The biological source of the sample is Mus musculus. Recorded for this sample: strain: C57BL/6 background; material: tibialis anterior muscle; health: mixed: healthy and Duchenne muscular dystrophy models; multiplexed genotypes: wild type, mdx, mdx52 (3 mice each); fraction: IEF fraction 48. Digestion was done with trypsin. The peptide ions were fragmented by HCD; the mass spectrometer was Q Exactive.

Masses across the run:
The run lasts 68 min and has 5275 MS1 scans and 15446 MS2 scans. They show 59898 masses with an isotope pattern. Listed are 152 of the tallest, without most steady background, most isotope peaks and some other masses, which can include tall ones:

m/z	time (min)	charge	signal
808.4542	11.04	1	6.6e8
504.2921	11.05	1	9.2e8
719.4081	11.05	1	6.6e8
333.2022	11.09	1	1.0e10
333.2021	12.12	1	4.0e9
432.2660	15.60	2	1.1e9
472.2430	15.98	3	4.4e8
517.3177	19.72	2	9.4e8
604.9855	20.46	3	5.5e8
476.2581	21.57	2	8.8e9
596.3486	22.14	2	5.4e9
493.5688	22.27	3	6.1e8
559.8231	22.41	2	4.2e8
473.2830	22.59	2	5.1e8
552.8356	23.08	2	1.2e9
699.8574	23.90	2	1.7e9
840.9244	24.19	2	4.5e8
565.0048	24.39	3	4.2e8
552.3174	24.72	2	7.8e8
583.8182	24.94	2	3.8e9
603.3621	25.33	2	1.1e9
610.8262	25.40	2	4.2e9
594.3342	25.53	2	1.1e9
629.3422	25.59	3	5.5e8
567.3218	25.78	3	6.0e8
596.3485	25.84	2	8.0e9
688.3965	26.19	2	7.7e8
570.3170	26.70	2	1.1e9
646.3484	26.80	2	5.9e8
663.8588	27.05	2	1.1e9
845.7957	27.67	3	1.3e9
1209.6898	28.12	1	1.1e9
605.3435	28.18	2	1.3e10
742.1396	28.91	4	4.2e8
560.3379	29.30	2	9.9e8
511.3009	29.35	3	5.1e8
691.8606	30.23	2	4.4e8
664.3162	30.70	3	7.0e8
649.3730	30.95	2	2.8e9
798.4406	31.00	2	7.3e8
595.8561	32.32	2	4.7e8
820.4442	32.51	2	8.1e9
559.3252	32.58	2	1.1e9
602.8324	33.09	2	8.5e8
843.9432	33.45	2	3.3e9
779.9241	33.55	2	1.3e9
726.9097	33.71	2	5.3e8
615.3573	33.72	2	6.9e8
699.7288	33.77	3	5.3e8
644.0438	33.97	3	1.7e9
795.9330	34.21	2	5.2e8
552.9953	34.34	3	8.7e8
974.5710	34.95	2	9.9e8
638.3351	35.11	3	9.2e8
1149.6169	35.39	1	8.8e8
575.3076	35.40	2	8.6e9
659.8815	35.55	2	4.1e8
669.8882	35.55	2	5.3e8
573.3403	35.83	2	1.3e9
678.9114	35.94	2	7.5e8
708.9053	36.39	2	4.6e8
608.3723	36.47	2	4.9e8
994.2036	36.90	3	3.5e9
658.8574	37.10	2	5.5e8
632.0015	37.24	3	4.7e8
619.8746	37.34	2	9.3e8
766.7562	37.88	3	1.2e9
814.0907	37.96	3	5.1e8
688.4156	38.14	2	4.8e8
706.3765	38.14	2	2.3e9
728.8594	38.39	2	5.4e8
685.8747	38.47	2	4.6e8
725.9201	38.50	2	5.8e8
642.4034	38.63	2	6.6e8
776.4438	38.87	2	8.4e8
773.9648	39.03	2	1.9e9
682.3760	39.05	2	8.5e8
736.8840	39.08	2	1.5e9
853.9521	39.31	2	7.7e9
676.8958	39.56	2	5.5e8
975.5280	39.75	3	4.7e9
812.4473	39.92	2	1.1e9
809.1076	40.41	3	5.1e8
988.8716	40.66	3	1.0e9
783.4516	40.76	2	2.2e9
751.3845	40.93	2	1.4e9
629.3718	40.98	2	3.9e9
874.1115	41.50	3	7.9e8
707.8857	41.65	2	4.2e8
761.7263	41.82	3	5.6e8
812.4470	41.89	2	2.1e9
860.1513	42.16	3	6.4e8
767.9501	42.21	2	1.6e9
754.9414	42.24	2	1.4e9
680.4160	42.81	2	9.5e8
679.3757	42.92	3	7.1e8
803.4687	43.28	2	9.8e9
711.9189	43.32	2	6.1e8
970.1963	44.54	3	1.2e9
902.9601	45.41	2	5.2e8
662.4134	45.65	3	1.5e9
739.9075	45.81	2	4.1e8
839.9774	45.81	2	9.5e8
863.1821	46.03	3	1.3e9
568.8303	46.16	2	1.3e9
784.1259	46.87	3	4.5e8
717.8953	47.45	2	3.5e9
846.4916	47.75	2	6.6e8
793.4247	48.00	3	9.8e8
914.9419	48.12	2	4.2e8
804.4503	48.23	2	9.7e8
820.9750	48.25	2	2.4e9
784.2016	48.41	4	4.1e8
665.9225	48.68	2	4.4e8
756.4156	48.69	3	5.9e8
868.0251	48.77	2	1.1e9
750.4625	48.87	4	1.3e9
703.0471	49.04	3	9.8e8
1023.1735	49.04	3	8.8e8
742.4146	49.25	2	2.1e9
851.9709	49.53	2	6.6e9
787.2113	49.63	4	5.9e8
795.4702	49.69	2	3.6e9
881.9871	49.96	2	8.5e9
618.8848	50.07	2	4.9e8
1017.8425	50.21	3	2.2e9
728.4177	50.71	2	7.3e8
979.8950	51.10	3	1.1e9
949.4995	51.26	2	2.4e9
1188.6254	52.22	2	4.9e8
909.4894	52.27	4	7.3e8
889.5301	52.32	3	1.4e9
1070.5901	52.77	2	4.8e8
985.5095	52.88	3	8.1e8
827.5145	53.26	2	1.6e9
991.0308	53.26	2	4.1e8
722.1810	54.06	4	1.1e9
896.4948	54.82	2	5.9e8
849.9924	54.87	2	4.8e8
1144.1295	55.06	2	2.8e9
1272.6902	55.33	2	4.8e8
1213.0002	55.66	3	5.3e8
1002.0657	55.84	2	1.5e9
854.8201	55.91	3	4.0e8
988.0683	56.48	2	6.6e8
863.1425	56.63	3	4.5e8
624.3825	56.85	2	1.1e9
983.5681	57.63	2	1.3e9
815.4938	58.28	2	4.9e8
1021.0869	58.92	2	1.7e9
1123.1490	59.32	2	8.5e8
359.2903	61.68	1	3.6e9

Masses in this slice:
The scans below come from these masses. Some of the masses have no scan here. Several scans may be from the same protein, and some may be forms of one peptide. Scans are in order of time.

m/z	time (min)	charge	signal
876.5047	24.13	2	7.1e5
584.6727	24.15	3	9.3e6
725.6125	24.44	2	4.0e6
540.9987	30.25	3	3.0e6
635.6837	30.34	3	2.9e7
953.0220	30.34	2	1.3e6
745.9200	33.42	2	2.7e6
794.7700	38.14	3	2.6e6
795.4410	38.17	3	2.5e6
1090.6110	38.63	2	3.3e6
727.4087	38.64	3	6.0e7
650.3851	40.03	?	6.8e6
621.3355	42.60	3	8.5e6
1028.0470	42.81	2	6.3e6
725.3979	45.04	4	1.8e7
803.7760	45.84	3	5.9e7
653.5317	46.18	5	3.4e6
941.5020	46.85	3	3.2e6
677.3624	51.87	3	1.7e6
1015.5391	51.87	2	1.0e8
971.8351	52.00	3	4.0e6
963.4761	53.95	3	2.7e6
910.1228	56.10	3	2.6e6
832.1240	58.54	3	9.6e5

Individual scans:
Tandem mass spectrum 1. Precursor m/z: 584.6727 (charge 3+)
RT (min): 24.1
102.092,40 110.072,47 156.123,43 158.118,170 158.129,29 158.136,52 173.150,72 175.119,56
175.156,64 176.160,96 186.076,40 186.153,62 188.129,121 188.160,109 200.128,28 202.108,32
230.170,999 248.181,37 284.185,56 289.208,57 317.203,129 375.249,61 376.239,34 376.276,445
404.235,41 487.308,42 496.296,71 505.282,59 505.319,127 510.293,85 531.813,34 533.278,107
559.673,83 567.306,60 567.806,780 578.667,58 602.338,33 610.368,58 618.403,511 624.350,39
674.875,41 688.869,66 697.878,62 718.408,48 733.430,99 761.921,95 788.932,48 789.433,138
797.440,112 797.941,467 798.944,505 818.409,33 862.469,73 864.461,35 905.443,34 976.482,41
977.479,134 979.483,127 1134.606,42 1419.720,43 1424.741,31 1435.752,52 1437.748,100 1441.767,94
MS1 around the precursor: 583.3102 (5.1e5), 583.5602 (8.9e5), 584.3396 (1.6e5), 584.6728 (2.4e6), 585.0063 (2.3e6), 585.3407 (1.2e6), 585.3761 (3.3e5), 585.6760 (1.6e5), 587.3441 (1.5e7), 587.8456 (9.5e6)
Proposed peptides:
1) [TMT6plex]-SSEK[TMT6plex]EDLEK[TMT6plex] (0.99)
From: Guanylate cyclase soluble subunit alpha-1 (Gucy1a1, Q9ERL9)
Identified fragments:
230.170  whole tag
289.208  a1
317.203  b1
376.239  a2
376.276  y1
404.235  b2
487.308  y2-H2O
505.282  a3
505.319  y2
510.293  b5²⁺
533.278  b3
567.806  b6²⁺
578.667  precursor-H2O³⁺
602.338  internal K[TMT6plex]ED
610.368  y6²⁺
618.403  y3
624.350  b7²⁺
688.869  b8²⁺
718.408  y8²⁺
733.430  y4
862.469  y5
1134.606  b6

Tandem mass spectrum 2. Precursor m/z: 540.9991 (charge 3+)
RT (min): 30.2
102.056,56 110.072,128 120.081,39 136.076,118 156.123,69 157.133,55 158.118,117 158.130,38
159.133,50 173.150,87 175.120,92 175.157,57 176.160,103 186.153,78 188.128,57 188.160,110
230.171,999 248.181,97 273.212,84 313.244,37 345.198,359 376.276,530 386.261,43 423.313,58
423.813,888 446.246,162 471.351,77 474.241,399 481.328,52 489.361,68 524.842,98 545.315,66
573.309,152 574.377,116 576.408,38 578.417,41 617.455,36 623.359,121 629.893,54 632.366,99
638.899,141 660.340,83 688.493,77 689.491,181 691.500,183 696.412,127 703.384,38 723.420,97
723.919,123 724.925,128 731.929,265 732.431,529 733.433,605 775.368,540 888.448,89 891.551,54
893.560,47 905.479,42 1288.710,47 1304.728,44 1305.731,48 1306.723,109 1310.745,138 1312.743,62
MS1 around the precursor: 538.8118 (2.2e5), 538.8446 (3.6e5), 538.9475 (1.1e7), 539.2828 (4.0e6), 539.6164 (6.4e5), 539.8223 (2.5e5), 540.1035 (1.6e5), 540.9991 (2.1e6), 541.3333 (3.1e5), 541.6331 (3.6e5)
Proposed peptides:
1) [TMT6plex]-VSEDDLK[TMT6plex]K[TMT6plex] (0.95)
From: 24-hydroxycholesterol 7-alpha-hydroxylase (Cyp39a1, Q9JKJ9)
Identified fragments:
102.056  imm(E)
230.171  whole tag
376.276  y1
423.813  y3²⁺
481.328  y4²⁺
545.315  b3
623.359  b7²⁺
660.340  b4
775.368  b5
888.448  b6

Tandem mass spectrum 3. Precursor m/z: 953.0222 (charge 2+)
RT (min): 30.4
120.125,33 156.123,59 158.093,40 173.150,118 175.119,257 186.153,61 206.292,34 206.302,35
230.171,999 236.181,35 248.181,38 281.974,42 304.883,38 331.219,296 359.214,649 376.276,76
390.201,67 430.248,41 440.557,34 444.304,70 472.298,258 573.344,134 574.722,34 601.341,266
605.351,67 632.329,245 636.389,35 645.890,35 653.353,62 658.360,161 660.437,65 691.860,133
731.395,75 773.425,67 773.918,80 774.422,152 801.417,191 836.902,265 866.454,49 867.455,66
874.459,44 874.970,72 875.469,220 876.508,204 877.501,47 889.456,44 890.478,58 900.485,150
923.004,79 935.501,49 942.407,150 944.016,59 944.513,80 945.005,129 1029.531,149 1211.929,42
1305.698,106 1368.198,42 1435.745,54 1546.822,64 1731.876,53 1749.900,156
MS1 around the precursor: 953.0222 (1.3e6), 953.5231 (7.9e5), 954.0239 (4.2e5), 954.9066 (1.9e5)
Proposed peptides:
1) [TMT6plex]-ELEGE[Methyl]VESEQK[TMT6plex]R (0.90)
From: Myosin-2 (Myh2, G3UW82)
Identified fragments:
158.093  y1-NH3
175.119  y1
230.171  whole tag
331.219  a1
359.214  b1
444.304  a2
472.298  b2
573.344  a3
601.341  b3
658.360  b4
660.437  y3
773.425  a5
773.918  y11²⁺
801.417  b5
876.508  y5
900.485  b6
944.016  precursor-H2O²⁺
944.513  precursor-NH3²⁺
1029.531  b7
1546.822  y11

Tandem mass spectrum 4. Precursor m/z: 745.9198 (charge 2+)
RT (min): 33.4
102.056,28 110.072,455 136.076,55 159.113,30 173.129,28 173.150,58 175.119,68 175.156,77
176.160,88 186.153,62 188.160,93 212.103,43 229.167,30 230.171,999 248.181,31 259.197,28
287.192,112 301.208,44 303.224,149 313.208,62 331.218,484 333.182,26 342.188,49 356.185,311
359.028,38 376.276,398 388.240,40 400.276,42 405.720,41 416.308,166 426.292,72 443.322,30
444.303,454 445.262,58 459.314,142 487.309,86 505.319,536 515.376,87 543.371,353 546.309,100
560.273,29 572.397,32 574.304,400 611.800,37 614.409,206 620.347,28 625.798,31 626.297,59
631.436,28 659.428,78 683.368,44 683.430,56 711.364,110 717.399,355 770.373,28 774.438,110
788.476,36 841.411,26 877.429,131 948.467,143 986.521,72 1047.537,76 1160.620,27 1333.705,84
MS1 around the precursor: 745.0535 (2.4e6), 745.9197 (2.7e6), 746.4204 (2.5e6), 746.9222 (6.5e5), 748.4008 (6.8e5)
Proposed peptides:
1) [TMT6plex]-TIVAC[Carbamidomethyl]PDEK[TMT6plex] (0.99)
From: ATP-binding cassette sub-family A member 9 (Abca9, Q8K449)
Identified fragments:
102.056  imm(E)
230.171  whole tag
303.224  a1
331.218  b1
376.276  y1
416.308  a2
426.292  b2-H2O
444.303  b2
487.309  y2-H2O
505.319  y2
515.376  a3
543.371  b3
614.409  b4
620.347  y3
717.399  y4
774.438  b5
877.429  y5
948.467  y6
986.521  b7
1047.537  y7
1160.620  y8

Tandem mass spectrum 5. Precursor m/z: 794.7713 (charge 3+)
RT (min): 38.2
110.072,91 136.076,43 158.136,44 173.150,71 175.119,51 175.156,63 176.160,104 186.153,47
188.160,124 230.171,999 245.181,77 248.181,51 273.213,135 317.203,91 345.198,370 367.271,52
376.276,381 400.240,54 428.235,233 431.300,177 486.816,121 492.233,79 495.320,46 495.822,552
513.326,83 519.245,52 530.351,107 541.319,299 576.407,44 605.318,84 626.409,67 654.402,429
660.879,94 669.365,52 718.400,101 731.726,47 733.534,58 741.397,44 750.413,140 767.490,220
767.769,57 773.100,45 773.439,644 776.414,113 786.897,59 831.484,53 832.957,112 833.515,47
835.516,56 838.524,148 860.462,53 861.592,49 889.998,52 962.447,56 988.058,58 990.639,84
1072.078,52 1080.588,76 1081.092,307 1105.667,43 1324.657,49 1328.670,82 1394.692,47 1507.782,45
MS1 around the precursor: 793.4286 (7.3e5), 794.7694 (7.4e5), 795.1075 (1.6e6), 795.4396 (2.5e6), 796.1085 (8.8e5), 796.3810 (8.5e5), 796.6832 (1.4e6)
Proposed peptides:
1) [TMT6plex]-DM[Oxidation]LLLAC[Carbamidomethyl]SQDEQK[TMT6plex]K[TMT6plex] (0.99)
From: Rho-associated protein kinase 1 (Rock1, P70335)
Identified fragments:
230.171  whole tag
317.203  a1
345.198  b1
367.271  y2²⁺
376.276  y1
428.235  b2-CH4SO
431.300  y3²⁺
486.816  y4-H2O²⁺
492.233  b2
495.822  y4²⁺
541.319  b3-CH4SO
605.318  b3
654.402  b4-CH4SO
660.879  y7²⁺
718.400  b4
733.534  y2
767.490  b5-CH4SO
773.439  precursor-CH4SO³⁺
776.414  y9²⁺
831.484  b5
832.957  y10²⁺
838.524  b6-CH4SO
861.592  y3
990.639  y4
1105.667  y5
1328.670  b10-CH4SO

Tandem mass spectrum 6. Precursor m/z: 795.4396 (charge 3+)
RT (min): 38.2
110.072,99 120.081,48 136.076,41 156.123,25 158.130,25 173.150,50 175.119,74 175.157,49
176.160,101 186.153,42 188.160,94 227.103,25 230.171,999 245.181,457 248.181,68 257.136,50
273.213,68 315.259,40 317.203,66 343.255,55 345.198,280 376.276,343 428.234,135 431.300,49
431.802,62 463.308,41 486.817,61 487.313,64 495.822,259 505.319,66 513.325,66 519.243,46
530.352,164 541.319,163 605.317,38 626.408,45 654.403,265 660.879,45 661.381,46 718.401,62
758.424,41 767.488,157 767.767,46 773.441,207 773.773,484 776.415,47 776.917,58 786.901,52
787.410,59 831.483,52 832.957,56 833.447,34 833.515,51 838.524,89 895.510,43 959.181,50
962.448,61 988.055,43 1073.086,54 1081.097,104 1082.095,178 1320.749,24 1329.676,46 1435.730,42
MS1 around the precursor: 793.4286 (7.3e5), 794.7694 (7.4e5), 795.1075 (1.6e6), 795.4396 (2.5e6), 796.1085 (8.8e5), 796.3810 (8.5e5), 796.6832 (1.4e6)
Proposed peptides:
1) [TMT6plex]-DM[Oxidation]LLLAC[Carbamidomethyl]SQDEQK[TMT6plex]K[TMT6plex] picked at isotope +2 (0.99)
From: Rho-associated protein kinase 1 (Rock1, P70335)
Identified fragments:
230.171  whole tag
317.203  a1
345.198  b1
376.276  y1
428.234  b2-CH4SO
431.300  y3²⁺
431.802  y3²⁺+i
486.817  y4-H2O²⁺
487.313  y4-NH3²⁺
495.822  y4²⁺
541.319  b3-CH4SO
605.317  b3
654.403  b4-CH4SO
660.879  y7²⁺
661.381  y7²⁺+i
718.401  b4
767.488  b5-CH4SO
773.441  precursor-CH4SO³⁺
773.773  precursor-CH4SO³⁺+i
776.415  y9²⁺
776.917  y9²⁺+i
831.483  b5
832.957  y10²⁺
838.524  b6-CH4SO
1320.749  y7

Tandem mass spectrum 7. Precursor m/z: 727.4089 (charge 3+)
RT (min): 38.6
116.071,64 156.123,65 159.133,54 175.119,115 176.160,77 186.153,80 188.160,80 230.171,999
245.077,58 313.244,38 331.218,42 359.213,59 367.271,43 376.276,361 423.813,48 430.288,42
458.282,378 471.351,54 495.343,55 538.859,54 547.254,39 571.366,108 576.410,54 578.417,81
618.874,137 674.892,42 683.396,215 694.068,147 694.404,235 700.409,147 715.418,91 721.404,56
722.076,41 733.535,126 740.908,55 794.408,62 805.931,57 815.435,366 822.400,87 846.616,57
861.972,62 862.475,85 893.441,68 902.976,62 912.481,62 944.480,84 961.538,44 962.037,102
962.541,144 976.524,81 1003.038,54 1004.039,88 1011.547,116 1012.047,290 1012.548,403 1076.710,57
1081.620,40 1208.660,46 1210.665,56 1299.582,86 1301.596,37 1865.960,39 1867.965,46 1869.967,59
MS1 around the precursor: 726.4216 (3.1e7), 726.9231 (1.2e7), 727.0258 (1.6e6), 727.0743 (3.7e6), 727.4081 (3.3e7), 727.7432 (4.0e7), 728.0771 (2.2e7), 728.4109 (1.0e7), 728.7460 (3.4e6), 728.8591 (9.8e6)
Proposed peptides:
1) [TMT6plex]-K[Succinyl]LEDEC[Carbamidomethyl]TELK[TMT6plex]K[TMT6plex] (0.90)
From: Myosin-7B (Myh7b, A2AQP0)
Identified fragments:
230.171  whole tag
367.271  y2²⁺
376.276  y1
423.813  y3²⁺
430.288  a1
458.282  b1
538.859  y5²⁺
571.366  b2
618.874  y6²⁺
683.396  y7²⁺
700.409  b3
721.404  precursor-H2O³⁺
733.535  y2
740.908  y8²⁺
815.435  b4
846.616  y3
861.972  y10²⁺
862.475  y10²⁺+i
902.976  b10²⁺
944.480  b5
1076.710  y5

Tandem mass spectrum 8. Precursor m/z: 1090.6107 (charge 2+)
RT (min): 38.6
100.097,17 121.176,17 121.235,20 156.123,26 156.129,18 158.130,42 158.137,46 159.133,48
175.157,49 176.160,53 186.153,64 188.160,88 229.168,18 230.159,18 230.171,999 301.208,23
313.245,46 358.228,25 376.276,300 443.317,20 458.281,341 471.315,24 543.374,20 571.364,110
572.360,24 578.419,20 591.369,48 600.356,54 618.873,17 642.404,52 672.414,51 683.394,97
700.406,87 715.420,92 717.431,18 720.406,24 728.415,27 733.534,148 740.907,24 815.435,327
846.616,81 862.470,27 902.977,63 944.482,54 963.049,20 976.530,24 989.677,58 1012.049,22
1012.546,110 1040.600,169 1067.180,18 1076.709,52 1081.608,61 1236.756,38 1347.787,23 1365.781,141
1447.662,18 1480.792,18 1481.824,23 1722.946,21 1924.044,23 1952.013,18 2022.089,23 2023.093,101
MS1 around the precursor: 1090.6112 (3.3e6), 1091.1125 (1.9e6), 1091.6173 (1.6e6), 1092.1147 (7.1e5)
The same neutral mass as scan 7, in a different charge state and at about the same time. Shared peaks include scan 7's b10²⁺, y1, y2, y3, y5, y6²⁺, y7²⁺ and y8²⁺.
Proposed peptides:
1) [TMT6plex]-K[Succinyl]LEDEC[Carbamidomethyl]TELK[TMT6plex]K[TMT6plex] (0.90)
From: Myosin-7B (Myh7b, A2AQP0)
Identified fragments:
230.171  whole tag
376.276  y1
458.281  b1
543.374  a2
571.364  b2
618.873  y6²⁺
672.414  a3
683.394  y7²⁺
700.406  b3
733.534  y2
740.907  y8²⁺
815.435  b4
846.616  y3
902.977  b10²⁺
944.482  b5
1076.709  y5
1081.608  precursor-H2O²⁺
1365.781  y7
1722.946  y10

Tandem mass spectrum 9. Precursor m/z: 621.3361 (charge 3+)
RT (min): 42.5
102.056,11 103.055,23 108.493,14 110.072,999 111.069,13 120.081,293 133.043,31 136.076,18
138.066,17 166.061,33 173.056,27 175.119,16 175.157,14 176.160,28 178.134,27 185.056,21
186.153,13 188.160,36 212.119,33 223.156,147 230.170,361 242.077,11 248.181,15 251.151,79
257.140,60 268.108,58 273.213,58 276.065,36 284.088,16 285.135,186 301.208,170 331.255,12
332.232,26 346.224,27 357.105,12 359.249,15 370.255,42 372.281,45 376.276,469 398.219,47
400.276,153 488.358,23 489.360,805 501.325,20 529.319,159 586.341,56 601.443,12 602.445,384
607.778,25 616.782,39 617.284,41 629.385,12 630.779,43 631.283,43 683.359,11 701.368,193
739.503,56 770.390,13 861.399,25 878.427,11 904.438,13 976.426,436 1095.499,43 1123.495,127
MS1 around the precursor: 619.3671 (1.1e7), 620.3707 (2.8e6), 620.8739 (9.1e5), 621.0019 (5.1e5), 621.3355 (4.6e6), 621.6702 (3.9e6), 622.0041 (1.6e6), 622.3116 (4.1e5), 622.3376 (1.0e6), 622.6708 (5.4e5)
Proposed peptides:
1) [TMT6plex]-AVEGDC[Carbamidomethyl]DFHILK[TMT6plex] (0.99)
From: Alpha-2-HS-glycoprotein (Ahsg, P29699)
Identified fragments:
102.056  imm(E)
110.072  imm(H)
120.081  imm(F)
133.043  imm(C(cam))
173.056  internal GD
223.156  internal HI-CO
230.170  whole tag
251.151  internal HI
257.140  internal FH-CO
273.213  a1
276.065  internal DC[Carbamidomethyl]
285.135  internal FH
301.208  b1
359.249  y1-NH3
370.255  y4²⁺
372.281  a2
376.276  y1
398.219  internal FHI
400.276  b2
489.360  y2
501.325  a3
529.319  b3
586.341  b4
602.445  y3
630.779  b9²⁺
631.283  b9²⁺+i
683.359  b5-H2O
701.368  b5
739.503  y4
861.399  b6
976.426  b7
1095.499  a8
1123.495  b8

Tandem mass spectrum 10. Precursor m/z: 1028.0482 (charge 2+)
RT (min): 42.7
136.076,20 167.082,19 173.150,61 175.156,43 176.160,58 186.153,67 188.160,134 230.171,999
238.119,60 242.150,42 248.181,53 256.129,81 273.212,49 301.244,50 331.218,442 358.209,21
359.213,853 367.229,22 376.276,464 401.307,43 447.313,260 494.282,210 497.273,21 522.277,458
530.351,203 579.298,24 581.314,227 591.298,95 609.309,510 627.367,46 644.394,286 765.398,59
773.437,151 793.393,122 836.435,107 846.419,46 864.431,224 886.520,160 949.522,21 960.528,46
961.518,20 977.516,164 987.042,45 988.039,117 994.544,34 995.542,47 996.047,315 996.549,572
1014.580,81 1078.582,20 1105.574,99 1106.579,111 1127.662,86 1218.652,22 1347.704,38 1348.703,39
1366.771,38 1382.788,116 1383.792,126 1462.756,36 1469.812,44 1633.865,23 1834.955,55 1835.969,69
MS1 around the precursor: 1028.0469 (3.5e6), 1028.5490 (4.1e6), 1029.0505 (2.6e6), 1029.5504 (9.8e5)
Proposed peptides:
1) [TMT6plex]-EYSPSALQLENM[Oxidation]AK[TMT6plex] (0.99)
From: FYVE and coiled-coil domain-containing protein 1 (Fyco1, Q8VDC1)
Identified fragments:
136.076  imm(Y)
230.171  whole tag
238.119  internal PSA-H2O
242.150  internal LQ
256.129  internal PSA
331.218  a1
359.213  b1
376.276  y1
447.313  y2
494.282  a2
497.273  internal PSALQ
522.277  b2
530.351  y3-CH4SO
581.314  a3
591.298  b3-H2O
609.309  b3
644.394  y4-CH4SO
765.398  a5
773.437  y5-CH4SO
793.393  b5
836.435  a6
846.419  b6-H2O
864.431  b6
886.520  y6-CH4SO
949.522  a7
977.516  b7
996.047  precursor-CH4SO²⁺
996.549  precursor-CH4SO²⁺+i
1014.580  y7-CH4SO
1078.582  y7
1105.574  b8
1106.579  b8+i
1127.662  y8-CH4SO
1218.652  b9
1347.704  b10
1348.703  b10+i
1382.788  y11-CH4SO
1383.792  y11-CH4SO+i
1469.812  y12-CH4SO

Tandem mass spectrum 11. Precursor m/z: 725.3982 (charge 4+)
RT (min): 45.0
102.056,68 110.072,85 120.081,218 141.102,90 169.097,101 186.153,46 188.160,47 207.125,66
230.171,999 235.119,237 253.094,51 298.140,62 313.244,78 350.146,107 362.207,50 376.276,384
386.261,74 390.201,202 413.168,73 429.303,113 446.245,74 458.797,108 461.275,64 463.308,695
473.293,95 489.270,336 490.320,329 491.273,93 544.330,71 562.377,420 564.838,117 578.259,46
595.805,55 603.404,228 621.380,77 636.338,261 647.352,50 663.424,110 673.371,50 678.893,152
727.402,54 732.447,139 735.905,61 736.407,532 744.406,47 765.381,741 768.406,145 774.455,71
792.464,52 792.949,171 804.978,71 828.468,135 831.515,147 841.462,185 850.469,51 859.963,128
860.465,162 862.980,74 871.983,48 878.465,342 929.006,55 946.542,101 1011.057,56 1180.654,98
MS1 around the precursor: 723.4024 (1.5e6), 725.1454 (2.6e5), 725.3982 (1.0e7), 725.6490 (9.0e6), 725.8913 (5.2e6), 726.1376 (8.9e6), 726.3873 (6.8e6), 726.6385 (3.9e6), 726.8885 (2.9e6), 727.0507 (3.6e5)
Proposed peptides:
1) [TMT6plex]-C[Carbamidomethyl]VFELPAEN[Deamidated]AK[TMT6plex]PHDVEINK[TMT6plex] (0.95)
From: Vesicle-associated membrane protein-associated protein B (Vapb, Q9QY76)
Identified fragments:
102.056  imm(E)
110.072  imm(H)
120.081  imm(F)
141.102  internal PA-CO
169.097  internal PA
207.125  internal PH-CO
230.171  whole tag
235.119  internal PH
253.094  internal HD
298.140  internal PAE
350.146  internal PHD
362.207  a1
376.276  y1
390.201  b1
413.168  internal PAEN[Deamidated]
429.303  internal AK[TMT6plex]
461.275  a2
473.293  y2-NH3
489.270  b2
490.320  y2
544.330  internal N[Deamidated]AK[TMT6plex]
578.259  internal PHDVE
603.404  y3
636.338  b3
673.371  internal EN[Deamidated]AK[TMT6plex]
732.447  y4
765.381  b4
804.978  y10²⁺
831.515  y5
841.462  internal PAEN[Deamidated]AK[TMT6plex]
850.469  a5
859.963  b11²⁺
860.465  b11²⁺+i
878.465  b5
946.542  y6
1011.057  y14²⁺
1180.654  y8

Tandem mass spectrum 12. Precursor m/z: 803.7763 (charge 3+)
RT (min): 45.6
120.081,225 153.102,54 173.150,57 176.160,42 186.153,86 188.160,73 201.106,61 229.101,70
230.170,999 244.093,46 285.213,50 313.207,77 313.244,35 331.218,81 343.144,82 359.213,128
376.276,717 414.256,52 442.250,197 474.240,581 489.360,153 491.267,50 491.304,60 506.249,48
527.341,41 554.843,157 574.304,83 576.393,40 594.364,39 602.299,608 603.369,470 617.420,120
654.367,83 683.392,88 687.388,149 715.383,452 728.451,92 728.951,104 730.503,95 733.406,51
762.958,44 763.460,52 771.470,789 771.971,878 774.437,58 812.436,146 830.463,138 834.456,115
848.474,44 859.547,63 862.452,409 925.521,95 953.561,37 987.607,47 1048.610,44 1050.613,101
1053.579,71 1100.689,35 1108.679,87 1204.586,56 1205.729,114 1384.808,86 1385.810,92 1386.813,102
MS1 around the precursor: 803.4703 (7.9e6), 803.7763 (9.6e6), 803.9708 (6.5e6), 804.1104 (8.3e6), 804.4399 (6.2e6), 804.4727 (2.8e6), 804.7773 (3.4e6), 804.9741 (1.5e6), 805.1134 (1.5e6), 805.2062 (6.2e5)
Proposed peptides:
1) [TMT6plex]-EDQIFPMNPPK[TMT6plex]YDK[TMT6plex] (0.99)
From: Myosin-2 (Myh2, G3UW82)
Identified fragments:
120.081  imm(F)
201.106  internal PM-CO
229.101  internal PM
230.170  whole tag
244.093  internal DQ
331.218  a1
343.144  internal PMN
359.213  b1
376.276  y1
474.240  b2
491.304  y2
554.843  y5²⁺
574.304  a3
594.364  y6-H2O²⁺
602.299  b3
603.369  y6²⁺
654.367  y3
687.388  a4
715.383  b4
733.406  internal PK[TMT6plex]YD
774.437  y9²⁺
830.463  internal PPK[TMT6plex]YD
834.456  a5
862.452  b5
1108.679  y5
1204.586  b8
1205.729  y6
Further peaks fit a co-eluting peptide: [TMT6plex]-M[Oxidation]ELQEIQLK[TMT6plex] (2+), giving y2 489.360, b2 506.249, y3 617.420, y4 730.503, y5 859.547, y6 987.607, y7 1100.689

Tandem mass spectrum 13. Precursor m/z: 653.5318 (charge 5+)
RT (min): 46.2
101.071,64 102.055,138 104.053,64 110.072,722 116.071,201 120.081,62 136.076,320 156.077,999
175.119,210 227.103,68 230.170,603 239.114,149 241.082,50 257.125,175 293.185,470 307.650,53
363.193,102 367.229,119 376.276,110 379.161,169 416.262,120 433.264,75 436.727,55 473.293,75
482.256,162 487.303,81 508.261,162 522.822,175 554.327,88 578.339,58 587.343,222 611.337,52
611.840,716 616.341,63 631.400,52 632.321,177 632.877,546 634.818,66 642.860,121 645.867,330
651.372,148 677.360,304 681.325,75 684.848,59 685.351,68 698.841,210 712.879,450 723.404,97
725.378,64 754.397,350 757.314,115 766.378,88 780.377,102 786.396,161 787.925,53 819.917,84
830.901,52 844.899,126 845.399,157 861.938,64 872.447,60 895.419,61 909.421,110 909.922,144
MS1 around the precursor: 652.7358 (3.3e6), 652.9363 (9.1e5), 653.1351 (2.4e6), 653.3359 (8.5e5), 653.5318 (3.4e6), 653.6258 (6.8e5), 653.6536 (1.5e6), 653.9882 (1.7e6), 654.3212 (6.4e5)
Proposed peptides:
1) [TMT6plex]-HDC[Carbamidomethyl]DLLREQYEEEQESK[TMT6plex]AELQR (0.90)
From: Myosin-2 (Myh2, G3UW82)
Identified fragments:
101.071  imm(Q)
102.055  imm(E)
110.072  imm(H)
136.076  imm(Y)
175.119  y1
230.170  whole tag
367.229  b1
379.161  b4²⁺
416.262  y3
482.256  b2
487.303  y6²⁺
616.341  y5
634.818  b8²⁺
698.841  b9²⁺
757.314  b4
780.377  b10²⁺
844.899  b11²⁺
845.399  b11²⁺+i
909.421  b12²⁺
909.922  b12²⁺+i

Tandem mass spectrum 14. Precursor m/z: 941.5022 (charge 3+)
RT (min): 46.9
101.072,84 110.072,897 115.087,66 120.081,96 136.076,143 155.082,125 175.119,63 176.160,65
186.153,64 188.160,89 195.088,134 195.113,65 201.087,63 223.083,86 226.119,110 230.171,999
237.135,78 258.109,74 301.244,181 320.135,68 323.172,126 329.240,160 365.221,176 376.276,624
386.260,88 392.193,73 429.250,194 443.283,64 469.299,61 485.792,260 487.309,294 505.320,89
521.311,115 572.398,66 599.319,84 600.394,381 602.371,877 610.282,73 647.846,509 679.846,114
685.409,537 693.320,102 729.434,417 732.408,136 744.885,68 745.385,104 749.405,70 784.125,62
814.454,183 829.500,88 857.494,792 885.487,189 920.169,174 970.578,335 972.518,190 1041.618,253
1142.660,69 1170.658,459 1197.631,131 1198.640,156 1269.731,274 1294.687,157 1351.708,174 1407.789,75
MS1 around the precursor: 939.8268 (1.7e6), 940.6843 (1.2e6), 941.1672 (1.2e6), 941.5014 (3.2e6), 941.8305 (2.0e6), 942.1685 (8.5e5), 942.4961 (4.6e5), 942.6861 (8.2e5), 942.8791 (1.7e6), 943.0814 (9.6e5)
Proposed peptides:
1) [TMT6plex]-VGTLEQLAEVHGPPQSAEM[Oxidation]PEK[TMT6plex] picked at isotope +1 (0.99)
From: FYVE and coiled-coil domain-containing protein 1 (Fyco1, Q8VDC1)
Identified fragments:
101.072  imm(Q)
110.072  imm(H)
155.082  internal GP
195.088  internal HG
195.113  internal PP
201.087  internal AE
226.119  internal PQ
230.171  whole tag
237.135  internal VH
258.109  internal EQ
301.244  a1
323.172  internal PPQ
329.240  b1
376.276  y1
386.260  b2
469.299  b3-H2O
487.309  b3
505.320  y2
572.398  a4
600.394  b4
602.371  y3
610.282  internal PPQSAE
647.846  y10-CH4SO²⁺
679.846  y10²⁺
685.409  y4-CH4SO
729.434  b5
732.408  b12²⁺
749.405  y4
814.454  y5-CH4SO
829.500  a6
857.494  b6
885.487  y6-CH4SO
970.578  b7
972.518  b17²⁺
1041.618  b8
1142.660  a9
1170.658  b9
1197.631  y9-CH4SO
1198.640  y9-CH4SO+i
1269.731  b10
1294.687  y10-CH4SO
1351.708  y11-CH4SO

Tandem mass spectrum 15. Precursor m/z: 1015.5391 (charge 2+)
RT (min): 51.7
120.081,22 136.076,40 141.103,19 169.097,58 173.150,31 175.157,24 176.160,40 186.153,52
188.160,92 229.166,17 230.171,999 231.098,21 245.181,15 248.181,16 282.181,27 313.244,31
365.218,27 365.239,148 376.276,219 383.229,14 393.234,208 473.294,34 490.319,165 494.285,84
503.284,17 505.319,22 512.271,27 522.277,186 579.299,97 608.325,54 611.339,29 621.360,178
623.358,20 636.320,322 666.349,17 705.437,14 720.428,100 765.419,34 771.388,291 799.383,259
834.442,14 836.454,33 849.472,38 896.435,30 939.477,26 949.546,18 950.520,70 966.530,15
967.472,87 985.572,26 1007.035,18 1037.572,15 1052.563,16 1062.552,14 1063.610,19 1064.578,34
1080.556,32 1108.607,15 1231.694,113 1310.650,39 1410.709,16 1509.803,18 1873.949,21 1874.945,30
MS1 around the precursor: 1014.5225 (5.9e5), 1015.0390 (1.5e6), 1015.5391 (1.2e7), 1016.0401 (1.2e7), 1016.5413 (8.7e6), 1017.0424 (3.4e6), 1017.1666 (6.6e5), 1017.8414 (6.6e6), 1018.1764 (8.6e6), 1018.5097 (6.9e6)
Proposed peptides:
1) [TMT6plex]-YEGGYPALTEVMNK[TMT6plex] (0.99)
From: Protein NipSnap homolog 2 (Nipsnap2, O55126)
Identified fragments:
136.076  imm(Y)
141.103  internal PA-CO
169.097  internal PA
230.171  whole tag
231.098  internal TE
282.181  internal PAL
365.239  a1
376.276  y1
383.229  internal PALT
393.234  b1
473.294  y2-NH3
490.319  y2
494.285  a2
512.271  internal PALTE
522.277  b2
579.299  b3
608.325  a4
611.339  internal PALTEV
621.360  y3
636.320  b4
720.428  y4
771.388  a5
799.383  b5
849.472  y5
896.435  b6
939.477  a7
950.520  y6
967.472  b7
1052.563  a8
1062.552  b8-H2O
1063.610  y7
1080.556  b8
1231.694  y9
1310.650  b10

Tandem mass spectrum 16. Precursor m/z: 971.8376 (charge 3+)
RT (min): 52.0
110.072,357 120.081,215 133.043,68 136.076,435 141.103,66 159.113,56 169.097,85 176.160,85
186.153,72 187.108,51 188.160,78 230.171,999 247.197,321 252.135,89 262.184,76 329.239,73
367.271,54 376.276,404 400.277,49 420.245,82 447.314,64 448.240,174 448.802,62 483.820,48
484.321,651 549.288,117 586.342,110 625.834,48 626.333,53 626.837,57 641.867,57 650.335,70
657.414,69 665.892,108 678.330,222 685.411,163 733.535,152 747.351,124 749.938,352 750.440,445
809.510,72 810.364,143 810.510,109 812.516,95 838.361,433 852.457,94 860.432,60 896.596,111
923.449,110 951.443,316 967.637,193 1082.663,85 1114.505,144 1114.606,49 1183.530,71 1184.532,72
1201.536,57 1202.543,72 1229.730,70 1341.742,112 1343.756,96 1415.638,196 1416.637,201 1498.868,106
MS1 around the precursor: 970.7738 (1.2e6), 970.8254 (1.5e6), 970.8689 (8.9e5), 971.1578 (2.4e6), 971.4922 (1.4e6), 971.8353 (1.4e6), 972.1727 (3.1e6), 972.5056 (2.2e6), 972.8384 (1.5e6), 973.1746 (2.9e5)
Proposed peptides:
1) [TMT6plex]-W[Dioxidation]TEC[Carbamidomethyl]LYSVDPATFDAYK[TMT6plex]K[TMT6plex] (0.90)
From: Oxysterol-binding protein-related protein 1 (Osbpl1a, Q91XL9)
Identified fragments:
120.081  imm(F)
133.043  imm(C(cam))
136.076  imm(Y)
141.103  internal PA-CO
159.113  internal SV-CO
169.097  internal PA
187.108  internal SV
230.171  whole tag
367.271  y2²⁺
376.276  y1
420.245  a1
448.240  b1
448.802  y3²⁺
484.321  y4²⁺
549.288  b2
650.335  a3
665.892  y7²⁺
678.330  b3
733.535  y2
749.938  y9²⁺
750.440  y9²⁺+i
810.364  a4
838.361  b4
896.596  y3
923.449  a5
951.443  b5
967.637  y4
1082.663  y5
1114.505  b6
1183.530  b7-H2O
1184.532  b7-H2O+i
1201.536  b7
1202.543  b7+i
1229.730  y6
1415.638  b9
1416.637  b9+i
1498.868  y9

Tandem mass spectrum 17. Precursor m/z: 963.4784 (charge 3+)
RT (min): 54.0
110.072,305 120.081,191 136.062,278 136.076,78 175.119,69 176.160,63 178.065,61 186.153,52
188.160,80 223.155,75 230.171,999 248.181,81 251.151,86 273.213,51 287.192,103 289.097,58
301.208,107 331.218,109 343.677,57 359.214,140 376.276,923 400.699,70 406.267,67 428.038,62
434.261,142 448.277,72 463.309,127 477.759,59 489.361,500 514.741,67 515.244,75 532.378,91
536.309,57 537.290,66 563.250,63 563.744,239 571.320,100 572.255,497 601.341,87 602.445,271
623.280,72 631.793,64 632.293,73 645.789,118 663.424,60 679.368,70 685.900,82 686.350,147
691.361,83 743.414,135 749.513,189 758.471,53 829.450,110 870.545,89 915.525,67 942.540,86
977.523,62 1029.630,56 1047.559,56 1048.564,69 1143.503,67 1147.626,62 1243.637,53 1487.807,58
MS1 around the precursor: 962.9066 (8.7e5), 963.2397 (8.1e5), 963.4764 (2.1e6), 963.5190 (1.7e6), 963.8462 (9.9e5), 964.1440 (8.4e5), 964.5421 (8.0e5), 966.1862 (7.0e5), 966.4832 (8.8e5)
Proposed peptides:
1) [TMT6plex]-GFHDNNNDFLTM[Oxidation]AEC[Carbamidomethyl]QFIIK[TMT6plex] (0.99)
From: Anoctamin-10 (Ano10, Q8BH79)
Identified fragments:
110.072  imm(H)
120.081  imm(F)
230.171  whole tag
287.192  b1
289.097  internal C[Carbamidomethyl]Q
343.677  b4²⁺
376.276  y1
400.699  b5²⁺
406.267  a2
434.261  b2
489.361  y2
514.741  b7²⁺
515.244  b7²⁺+i
563.250  b8-H2O²⁺
563.744  b8-NH3²⁺
571.320  b3
572.255  b8²⁺
602.445  y3
645.789  b9²⁺
686.350  b4
749.513  y4
1143.503  b8

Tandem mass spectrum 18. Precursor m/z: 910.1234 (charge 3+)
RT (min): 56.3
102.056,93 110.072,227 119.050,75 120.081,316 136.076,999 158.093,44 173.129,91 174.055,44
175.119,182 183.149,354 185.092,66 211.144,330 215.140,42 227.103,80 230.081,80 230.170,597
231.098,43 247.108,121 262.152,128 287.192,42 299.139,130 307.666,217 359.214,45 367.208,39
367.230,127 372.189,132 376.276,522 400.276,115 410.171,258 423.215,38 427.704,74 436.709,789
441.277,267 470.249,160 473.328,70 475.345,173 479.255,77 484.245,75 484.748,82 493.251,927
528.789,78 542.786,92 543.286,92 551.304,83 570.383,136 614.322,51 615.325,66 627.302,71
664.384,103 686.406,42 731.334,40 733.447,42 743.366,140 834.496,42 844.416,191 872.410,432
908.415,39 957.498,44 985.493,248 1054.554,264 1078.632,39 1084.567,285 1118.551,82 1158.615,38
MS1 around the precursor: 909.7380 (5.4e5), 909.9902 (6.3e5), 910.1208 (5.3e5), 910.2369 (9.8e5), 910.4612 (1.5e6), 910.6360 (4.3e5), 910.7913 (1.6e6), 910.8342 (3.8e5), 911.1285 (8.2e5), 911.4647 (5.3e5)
Proposed peptides:
1) [TMT6plex]-HGW[Trp->Kynurenin]EELVYYTVPLIQEM[Oxidation]ESR (0.85)
2) something unlisted (0.15)
From: Protein NipSnap homolog 2 (Nipsnap2, O55126)
Identified fragments:
102.056  imm(E)
110.072  imm(H)
136.076  imm(Y)
158.093  y1-NH3
175.119  y1
183.149  internal PL-CO
211.144  internal PL
230.170  whole tag
262.152  y2
307.666  b3²⁺
367.230  b1
372.189  b4²⁺
427.704  b5-H2O²⁺
436.709  b5²⁺
484.245  b6-H2O²⁺
484.748  b6-H2O²⁺+i
493.251  b6²⁺
542.786  b7²⁺
543.286  b7²⁺+i
614.322  b3
731.334  y6-CH4SO
743.366  b4
844.416  a5
872.410  b5
908.415  y7
957.498  a6
985.493  b6
1054.554  y9-CH4SO
1084.567  b7
1118.551  y9

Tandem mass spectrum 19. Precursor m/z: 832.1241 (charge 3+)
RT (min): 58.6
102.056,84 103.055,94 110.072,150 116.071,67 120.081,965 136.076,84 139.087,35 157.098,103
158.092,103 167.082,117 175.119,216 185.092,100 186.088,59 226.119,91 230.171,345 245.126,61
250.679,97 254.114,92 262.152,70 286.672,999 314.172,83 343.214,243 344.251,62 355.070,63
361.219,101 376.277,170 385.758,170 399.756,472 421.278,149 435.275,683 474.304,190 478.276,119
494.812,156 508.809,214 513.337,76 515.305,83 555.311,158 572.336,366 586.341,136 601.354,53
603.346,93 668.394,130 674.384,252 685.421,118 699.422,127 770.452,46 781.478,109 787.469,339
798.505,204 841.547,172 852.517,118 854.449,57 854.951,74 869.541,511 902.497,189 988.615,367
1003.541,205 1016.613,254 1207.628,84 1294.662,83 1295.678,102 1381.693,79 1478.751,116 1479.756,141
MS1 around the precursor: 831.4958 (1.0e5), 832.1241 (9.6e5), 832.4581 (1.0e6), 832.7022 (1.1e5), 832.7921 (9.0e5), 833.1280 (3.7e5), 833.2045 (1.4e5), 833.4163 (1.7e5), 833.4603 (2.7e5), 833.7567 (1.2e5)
Proposed peptides:
1) [TMT6plex]-RADILAFPSSGFTDLAEIVSR (0.99)
From: Patatin-like phospholipase domain-containing protein 6 (Pnpla6, Q3TRM4)
Identified fragments:
102.056  imm(E)
120.081  imm(F)
157.098  internal PS-CO
158.092  y1-NH3
167.082  internal PS-H2O
175.119  y1
185.092  internal PS
230.171  whole tag
245.126  y2-NH3
262.152  y2
286.672  b3²⁺
314.172  internal LAE
343.214  b4²⁺
361.219  y3
399.756  b5²⁺
435.275  b6²⁺
474.304  y4
508.809  b7²⁺
555.311  b3-NH3
572.336  b3
603.346  y5
668.394  b4-NH3
674.384  y6
685.421  b4
781.478  b5-NH3
787.469  y7
798.505  b5
841.547  a6
852.517  b6-NH3
854.449  b14²⁺
854.951  b14²⁺+i
869.541  b6
902.497  y8
988.615  a7
1003.541  y9
1016.613  b7
1207.628  y11
1294.662  y12
1381.693  y13
1478.751  y14
1479.756  y14+i

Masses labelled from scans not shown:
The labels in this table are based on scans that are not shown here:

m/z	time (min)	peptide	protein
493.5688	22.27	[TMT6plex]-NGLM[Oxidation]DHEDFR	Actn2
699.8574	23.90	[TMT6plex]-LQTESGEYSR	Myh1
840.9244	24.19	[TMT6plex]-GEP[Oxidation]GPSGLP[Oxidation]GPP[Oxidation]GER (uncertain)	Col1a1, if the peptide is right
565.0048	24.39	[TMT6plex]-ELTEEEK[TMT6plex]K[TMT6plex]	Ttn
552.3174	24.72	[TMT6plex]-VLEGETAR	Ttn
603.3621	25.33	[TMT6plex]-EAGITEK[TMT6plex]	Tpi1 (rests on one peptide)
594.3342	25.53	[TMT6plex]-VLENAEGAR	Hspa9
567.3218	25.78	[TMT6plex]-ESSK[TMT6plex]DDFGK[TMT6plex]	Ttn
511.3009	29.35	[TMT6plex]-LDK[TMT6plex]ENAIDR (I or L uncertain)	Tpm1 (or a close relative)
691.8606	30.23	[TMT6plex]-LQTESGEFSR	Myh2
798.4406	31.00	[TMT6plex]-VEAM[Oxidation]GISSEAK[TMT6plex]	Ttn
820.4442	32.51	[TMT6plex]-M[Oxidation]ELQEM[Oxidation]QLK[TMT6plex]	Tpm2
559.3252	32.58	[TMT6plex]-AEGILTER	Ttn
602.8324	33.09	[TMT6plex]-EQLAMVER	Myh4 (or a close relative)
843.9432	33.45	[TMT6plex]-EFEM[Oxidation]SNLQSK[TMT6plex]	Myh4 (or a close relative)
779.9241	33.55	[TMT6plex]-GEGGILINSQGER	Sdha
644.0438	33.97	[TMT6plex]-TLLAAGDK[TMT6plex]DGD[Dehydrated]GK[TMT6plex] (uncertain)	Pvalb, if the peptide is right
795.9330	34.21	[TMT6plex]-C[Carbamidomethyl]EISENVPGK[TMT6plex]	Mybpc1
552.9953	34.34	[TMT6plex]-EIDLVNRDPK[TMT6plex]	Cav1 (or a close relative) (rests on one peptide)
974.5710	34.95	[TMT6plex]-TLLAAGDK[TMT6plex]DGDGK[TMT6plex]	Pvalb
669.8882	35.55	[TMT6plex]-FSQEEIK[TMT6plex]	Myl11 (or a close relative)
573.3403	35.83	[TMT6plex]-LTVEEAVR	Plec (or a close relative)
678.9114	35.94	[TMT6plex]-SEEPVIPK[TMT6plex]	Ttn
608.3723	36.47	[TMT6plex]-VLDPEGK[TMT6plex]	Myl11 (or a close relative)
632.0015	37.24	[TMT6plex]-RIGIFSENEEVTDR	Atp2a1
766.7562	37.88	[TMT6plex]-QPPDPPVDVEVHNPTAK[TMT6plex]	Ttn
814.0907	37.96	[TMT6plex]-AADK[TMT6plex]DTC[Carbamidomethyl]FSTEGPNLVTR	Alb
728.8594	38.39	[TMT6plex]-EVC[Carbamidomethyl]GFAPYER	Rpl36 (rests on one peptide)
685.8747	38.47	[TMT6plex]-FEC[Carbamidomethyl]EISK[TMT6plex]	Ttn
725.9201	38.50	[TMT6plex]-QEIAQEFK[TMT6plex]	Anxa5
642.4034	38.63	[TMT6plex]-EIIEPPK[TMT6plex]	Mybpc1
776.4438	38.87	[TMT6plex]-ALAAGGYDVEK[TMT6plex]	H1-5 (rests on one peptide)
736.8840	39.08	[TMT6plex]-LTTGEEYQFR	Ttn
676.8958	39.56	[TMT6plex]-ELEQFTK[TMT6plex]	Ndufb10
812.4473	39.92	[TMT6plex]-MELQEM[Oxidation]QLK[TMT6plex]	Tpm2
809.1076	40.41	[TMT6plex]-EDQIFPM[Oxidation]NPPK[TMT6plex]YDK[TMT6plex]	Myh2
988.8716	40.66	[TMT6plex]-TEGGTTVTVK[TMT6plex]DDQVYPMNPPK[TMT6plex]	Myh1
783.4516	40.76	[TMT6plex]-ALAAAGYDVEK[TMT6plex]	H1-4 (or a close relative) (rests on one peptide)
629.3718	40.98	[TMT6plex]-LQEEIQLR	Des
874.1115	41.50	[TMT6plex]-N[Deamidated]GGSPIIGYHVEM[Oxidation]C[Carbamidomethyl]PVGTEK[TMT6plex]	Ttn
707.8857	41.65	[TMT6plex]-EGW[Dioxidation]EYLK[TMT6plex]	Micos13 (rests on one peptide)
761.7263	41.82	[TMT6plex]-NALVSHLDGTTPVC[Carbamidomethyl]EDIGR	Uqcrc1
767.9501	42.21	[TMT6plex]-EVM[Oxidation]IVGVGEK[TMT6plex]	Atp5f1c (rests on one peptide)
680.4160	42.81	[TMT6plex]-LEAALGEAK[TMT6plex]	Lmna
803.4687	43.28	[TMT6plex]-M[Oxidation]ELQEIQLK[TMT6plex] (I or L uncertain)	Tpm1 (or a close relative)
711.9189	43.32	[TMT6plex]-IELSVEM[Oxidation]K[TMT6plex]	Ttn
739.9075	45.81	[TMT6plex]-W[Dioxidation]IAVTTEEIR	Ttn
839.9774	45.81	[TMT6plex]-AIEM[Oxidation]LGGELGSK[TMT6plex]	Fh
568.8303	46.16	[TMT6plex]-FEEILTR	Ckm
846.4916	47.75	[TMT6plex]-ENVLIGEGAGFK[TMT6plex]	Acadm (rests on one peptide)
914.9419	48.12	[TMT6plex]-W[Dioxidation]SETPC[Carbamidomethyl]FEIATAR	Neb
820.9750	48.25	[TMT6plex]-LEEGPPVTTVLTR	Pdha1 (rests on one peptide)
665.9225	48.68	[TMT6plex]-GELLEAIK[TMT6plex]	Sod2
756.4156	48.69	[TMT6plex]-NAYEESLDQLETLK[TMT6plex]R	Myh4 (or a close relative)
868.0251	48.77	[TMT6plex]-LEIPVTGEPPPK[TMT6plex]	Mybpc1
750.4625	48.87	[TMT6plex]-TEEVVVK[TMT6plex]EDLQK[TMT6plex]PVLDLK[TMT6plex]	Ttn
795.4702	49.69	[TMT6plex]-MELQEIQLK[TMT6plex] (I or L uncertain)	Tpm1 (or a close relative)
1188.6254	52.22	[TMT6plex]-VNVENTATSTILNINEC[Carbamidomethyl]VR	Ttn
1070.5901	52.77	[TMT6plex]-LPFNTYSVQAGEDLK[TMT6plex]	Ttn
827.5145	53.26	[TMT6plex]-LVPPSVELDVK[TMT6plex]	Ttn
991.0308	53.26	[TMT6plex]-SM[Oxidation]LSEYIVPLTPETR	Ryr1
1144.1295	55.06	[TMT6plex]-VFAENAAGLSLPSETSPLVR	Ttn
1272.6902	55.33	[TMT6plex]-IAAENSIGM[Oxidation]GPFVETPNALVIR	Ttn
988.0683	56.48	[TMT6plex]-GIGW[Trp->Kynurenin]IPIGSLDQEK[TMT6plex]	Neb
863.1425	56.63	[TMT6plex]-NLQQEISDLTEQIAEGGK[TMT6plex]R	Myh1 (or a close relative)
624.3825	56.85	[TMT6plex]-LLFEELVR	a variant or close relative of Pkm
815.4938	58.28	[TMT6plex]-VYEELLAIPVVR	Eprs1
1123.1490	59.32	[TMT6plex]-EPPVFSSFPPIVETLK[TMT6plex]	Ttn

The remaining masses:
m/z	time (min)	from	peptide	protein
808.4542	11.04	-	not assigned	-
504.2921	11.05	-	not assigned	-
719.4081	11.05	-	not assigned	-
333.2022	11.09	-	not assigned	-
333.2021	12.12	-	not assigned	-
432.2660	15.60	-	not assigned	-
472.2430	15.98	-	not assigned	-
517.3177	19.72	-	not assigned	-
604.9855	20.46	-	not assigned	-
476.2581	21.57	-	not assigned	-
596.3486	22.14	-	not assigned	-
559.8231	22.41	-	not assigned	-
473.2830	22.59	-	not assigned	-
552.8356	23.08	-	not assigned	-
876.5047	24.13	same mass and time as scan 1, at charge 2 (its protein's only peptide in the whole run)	[TMT6plex]-SSEK[TMT6plex]EDLEK[TMT6plex]	Gucy1a1 (rests on one peptide)
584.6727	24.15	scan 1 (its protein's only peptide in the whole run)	[TMT6plex]-SSEK[TMT6plex]EDLEK[TMT6plex]	Gucy1a1 (rests on one peptide)
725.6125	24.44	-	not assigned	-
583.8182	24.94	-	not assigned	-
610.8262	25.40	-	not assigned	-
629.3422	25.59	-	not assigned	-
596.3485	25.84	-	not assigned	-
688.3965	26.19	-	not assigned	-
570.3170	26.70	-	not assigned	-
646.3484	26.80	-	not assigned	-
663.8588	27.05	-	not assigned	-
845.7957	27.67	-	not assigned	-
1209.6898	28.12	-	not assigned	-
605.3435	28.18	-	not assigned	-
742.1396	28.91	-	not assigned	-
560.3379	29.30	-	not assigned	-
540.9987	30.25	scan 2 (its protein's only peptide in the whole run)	[TMT6plex]-VSEDDLK[TMT6plex]K[TMT6plex]	Cyp39a1 (rests on one peptide)
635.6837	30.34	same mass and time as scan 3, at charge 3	[TMT6plex]-ELEGE[Methyl]VESEQK[TMT6plex]R	Myh2
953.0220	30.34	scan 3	[TMT6plex]-ELEGE[Methyl]VESEQK[TMT6plex]R	Myh2
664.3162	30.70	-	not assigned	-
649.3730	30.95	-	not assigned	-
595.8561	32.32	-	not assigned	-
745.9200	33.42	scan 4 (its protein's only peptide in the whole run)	[TMT6plex]-TIVAC[Carbamidomethyl]PDEK[TMT6plex]	Abca9 (rests on one peptide)
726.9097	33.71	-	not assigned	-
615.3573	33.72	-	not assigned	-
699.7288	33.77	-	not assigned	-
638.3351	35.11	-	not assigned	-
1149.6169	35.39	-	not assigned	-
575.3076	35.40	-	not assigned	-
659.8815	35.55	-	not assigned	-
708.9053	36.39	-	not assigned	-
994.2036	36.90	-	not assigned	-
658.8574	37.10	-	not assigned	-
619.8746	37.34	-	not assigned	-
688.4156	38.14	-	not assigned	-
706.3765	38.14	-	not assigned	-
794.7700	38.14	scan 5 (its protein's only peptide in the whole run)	[TMT6plex]-DM[Oxidation]LLLAC[Carbamidomethyl]SQDEQK[TMT6plex]K[TMT6plex]	Rock1 (rests on one peptide)
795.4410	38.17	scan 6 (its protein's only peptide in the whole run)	[TMT6plex]-DM[Oxidation]LLLAC[Carbamidomethyl]SQDEQK[TMT6plex]K[TMT6plex] picked at isotope +2	Rock1 (rests on one peptide)
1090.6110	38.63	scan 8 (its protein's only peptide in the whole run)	[TMT6plex]-K[Succinyl]LEDEC[Carbamidomethyl]TELK[TMT6plex]K[TMT6plex]	Myh7b (rests on one peptide)
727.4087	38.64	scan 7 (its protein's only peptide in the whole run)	[TMT6plex]-K[Succinyl]LEDEC[Carbamidomethyl]TELK[TMT6plex]K[TMT6plex]	Myh7b (rests on one peptide)
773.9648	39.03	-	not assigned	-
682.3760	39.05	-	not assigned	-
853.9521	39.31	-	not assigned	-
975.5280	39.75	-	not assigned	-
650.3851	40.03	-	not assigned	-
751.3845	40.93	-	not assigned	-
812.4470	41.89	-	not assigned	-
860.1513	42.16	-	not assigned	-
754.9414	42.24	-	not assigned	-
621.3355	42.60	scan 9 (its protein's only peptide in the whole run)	[TMT6plex]-AVEGDC[Carbamidomethyl]DFHILK[TMT6plex]	Ahsg (rests on one peptide)
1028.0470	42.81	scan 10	[TMT6plex]-EYSPSALQLENM[Oxidation]AK[TMT6plex]	Fyco1
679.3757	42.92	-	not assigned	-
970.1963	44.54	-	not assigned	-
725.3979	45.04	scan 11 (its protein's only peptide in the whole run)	[TMT6plex]-C[Carbamidomethyl]VFELPAEN[Deamidated]AK[TMT6plex]PHDVEINK[TMT6plex]	Vapb (rests on one peptide)
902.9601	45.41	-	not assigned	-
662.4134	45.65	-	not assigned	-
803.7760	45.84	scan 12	[TMT6plex]-EDQIFPMNPPK[TMT6plex]YDK[TMT6plex]	Myh2
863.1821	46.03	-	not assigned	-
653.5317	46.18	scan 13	[TMT6plex]-HDC[Carbamidomethyl]DLLREQYEEEQESK[TMT6plex]AELQR	Myh2
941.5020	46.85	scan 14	[TMT6plex]-VGTLEQLAEVHGPPQSAEM[Oxidation]PEK[TMT6plex] picked at isotope +1	Fyco1
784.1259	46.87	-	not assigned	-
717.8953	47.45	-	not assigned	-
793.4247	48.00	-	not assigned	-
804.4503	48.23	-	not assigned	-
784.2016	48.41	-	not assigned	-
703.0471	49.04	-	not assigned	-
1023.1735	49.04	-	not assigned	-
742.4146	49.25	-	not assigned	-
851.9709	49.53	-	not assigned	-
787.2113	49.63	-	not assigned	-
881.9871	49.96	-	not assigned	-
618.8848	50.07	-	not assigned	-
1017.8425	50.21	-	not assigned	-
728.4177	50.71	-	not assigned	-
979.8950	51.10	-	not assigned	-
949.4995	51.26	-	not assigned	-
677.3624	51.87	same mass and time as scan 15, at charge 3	[TMT6plex]-YEGGYPALTEVMNK[TMT6plex]	Nipsnap2
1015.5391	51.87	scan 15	[TMT6plex]-YEGGYPALTEVMNK[TMT6plex]	Nipsnap2
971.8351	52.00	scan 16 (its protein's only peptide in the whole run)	[TMT6plex]-W[Dioxidation]TEC[Carbamidomethyl]LYSVDPATFDAYK[TMT6plex]K[TMT6plex]	Osbpl1a (rests on one peptide)
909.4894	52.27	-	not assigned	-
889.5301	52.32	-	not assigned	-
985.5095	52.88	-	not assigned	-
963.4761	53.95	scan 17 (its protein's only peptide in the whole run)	[TMT6plex]-GFHDNNNDFLTM[Oxidation]AEC[Carbamidomethyl]QFIIK[TMT6plex]	Ano10 (rests on one peptide)
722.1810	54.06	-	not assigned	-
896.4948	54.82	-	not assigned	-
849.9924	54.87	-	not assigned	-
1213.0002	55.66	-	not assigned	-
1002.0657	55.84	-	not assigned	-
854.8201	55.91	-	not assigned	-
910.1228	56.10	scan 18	[TMT6plex]-HGW[Trp->Kynurenin]EELVYYTVPLIQEM[Oxidation]ESR	Nipsnap2
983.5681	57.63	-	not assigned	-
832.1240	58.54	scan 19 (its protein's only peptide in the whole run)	[TMT6plex]-RADILAFPSSGFTDLAEIVSR	Pnpla6 (rests on one peptide)
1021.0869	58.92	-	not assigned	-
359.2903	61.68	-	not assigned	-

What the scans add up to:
- Scans 3, 12 and 13: 3 peptides of Myosin-2 (Myh2, G3UW82). These scans cover residues 74-87, 1345-1366 and 1828-1839 of its 1942 residues.
- Scans 10 and 14: 2 peptides of FYVE and coiled-coil domain-containing protein 1 (Fyco1, Q8VDC1). These scans cover residues 327-340 and 541-562 of its 1437 residues.
- Scans 15 and 18: 2 peptides of Protein NipSnap homolog 2 (Nipsnap2, O55126). These scans cover residues 125-138 and 251-270 of its 281 residues.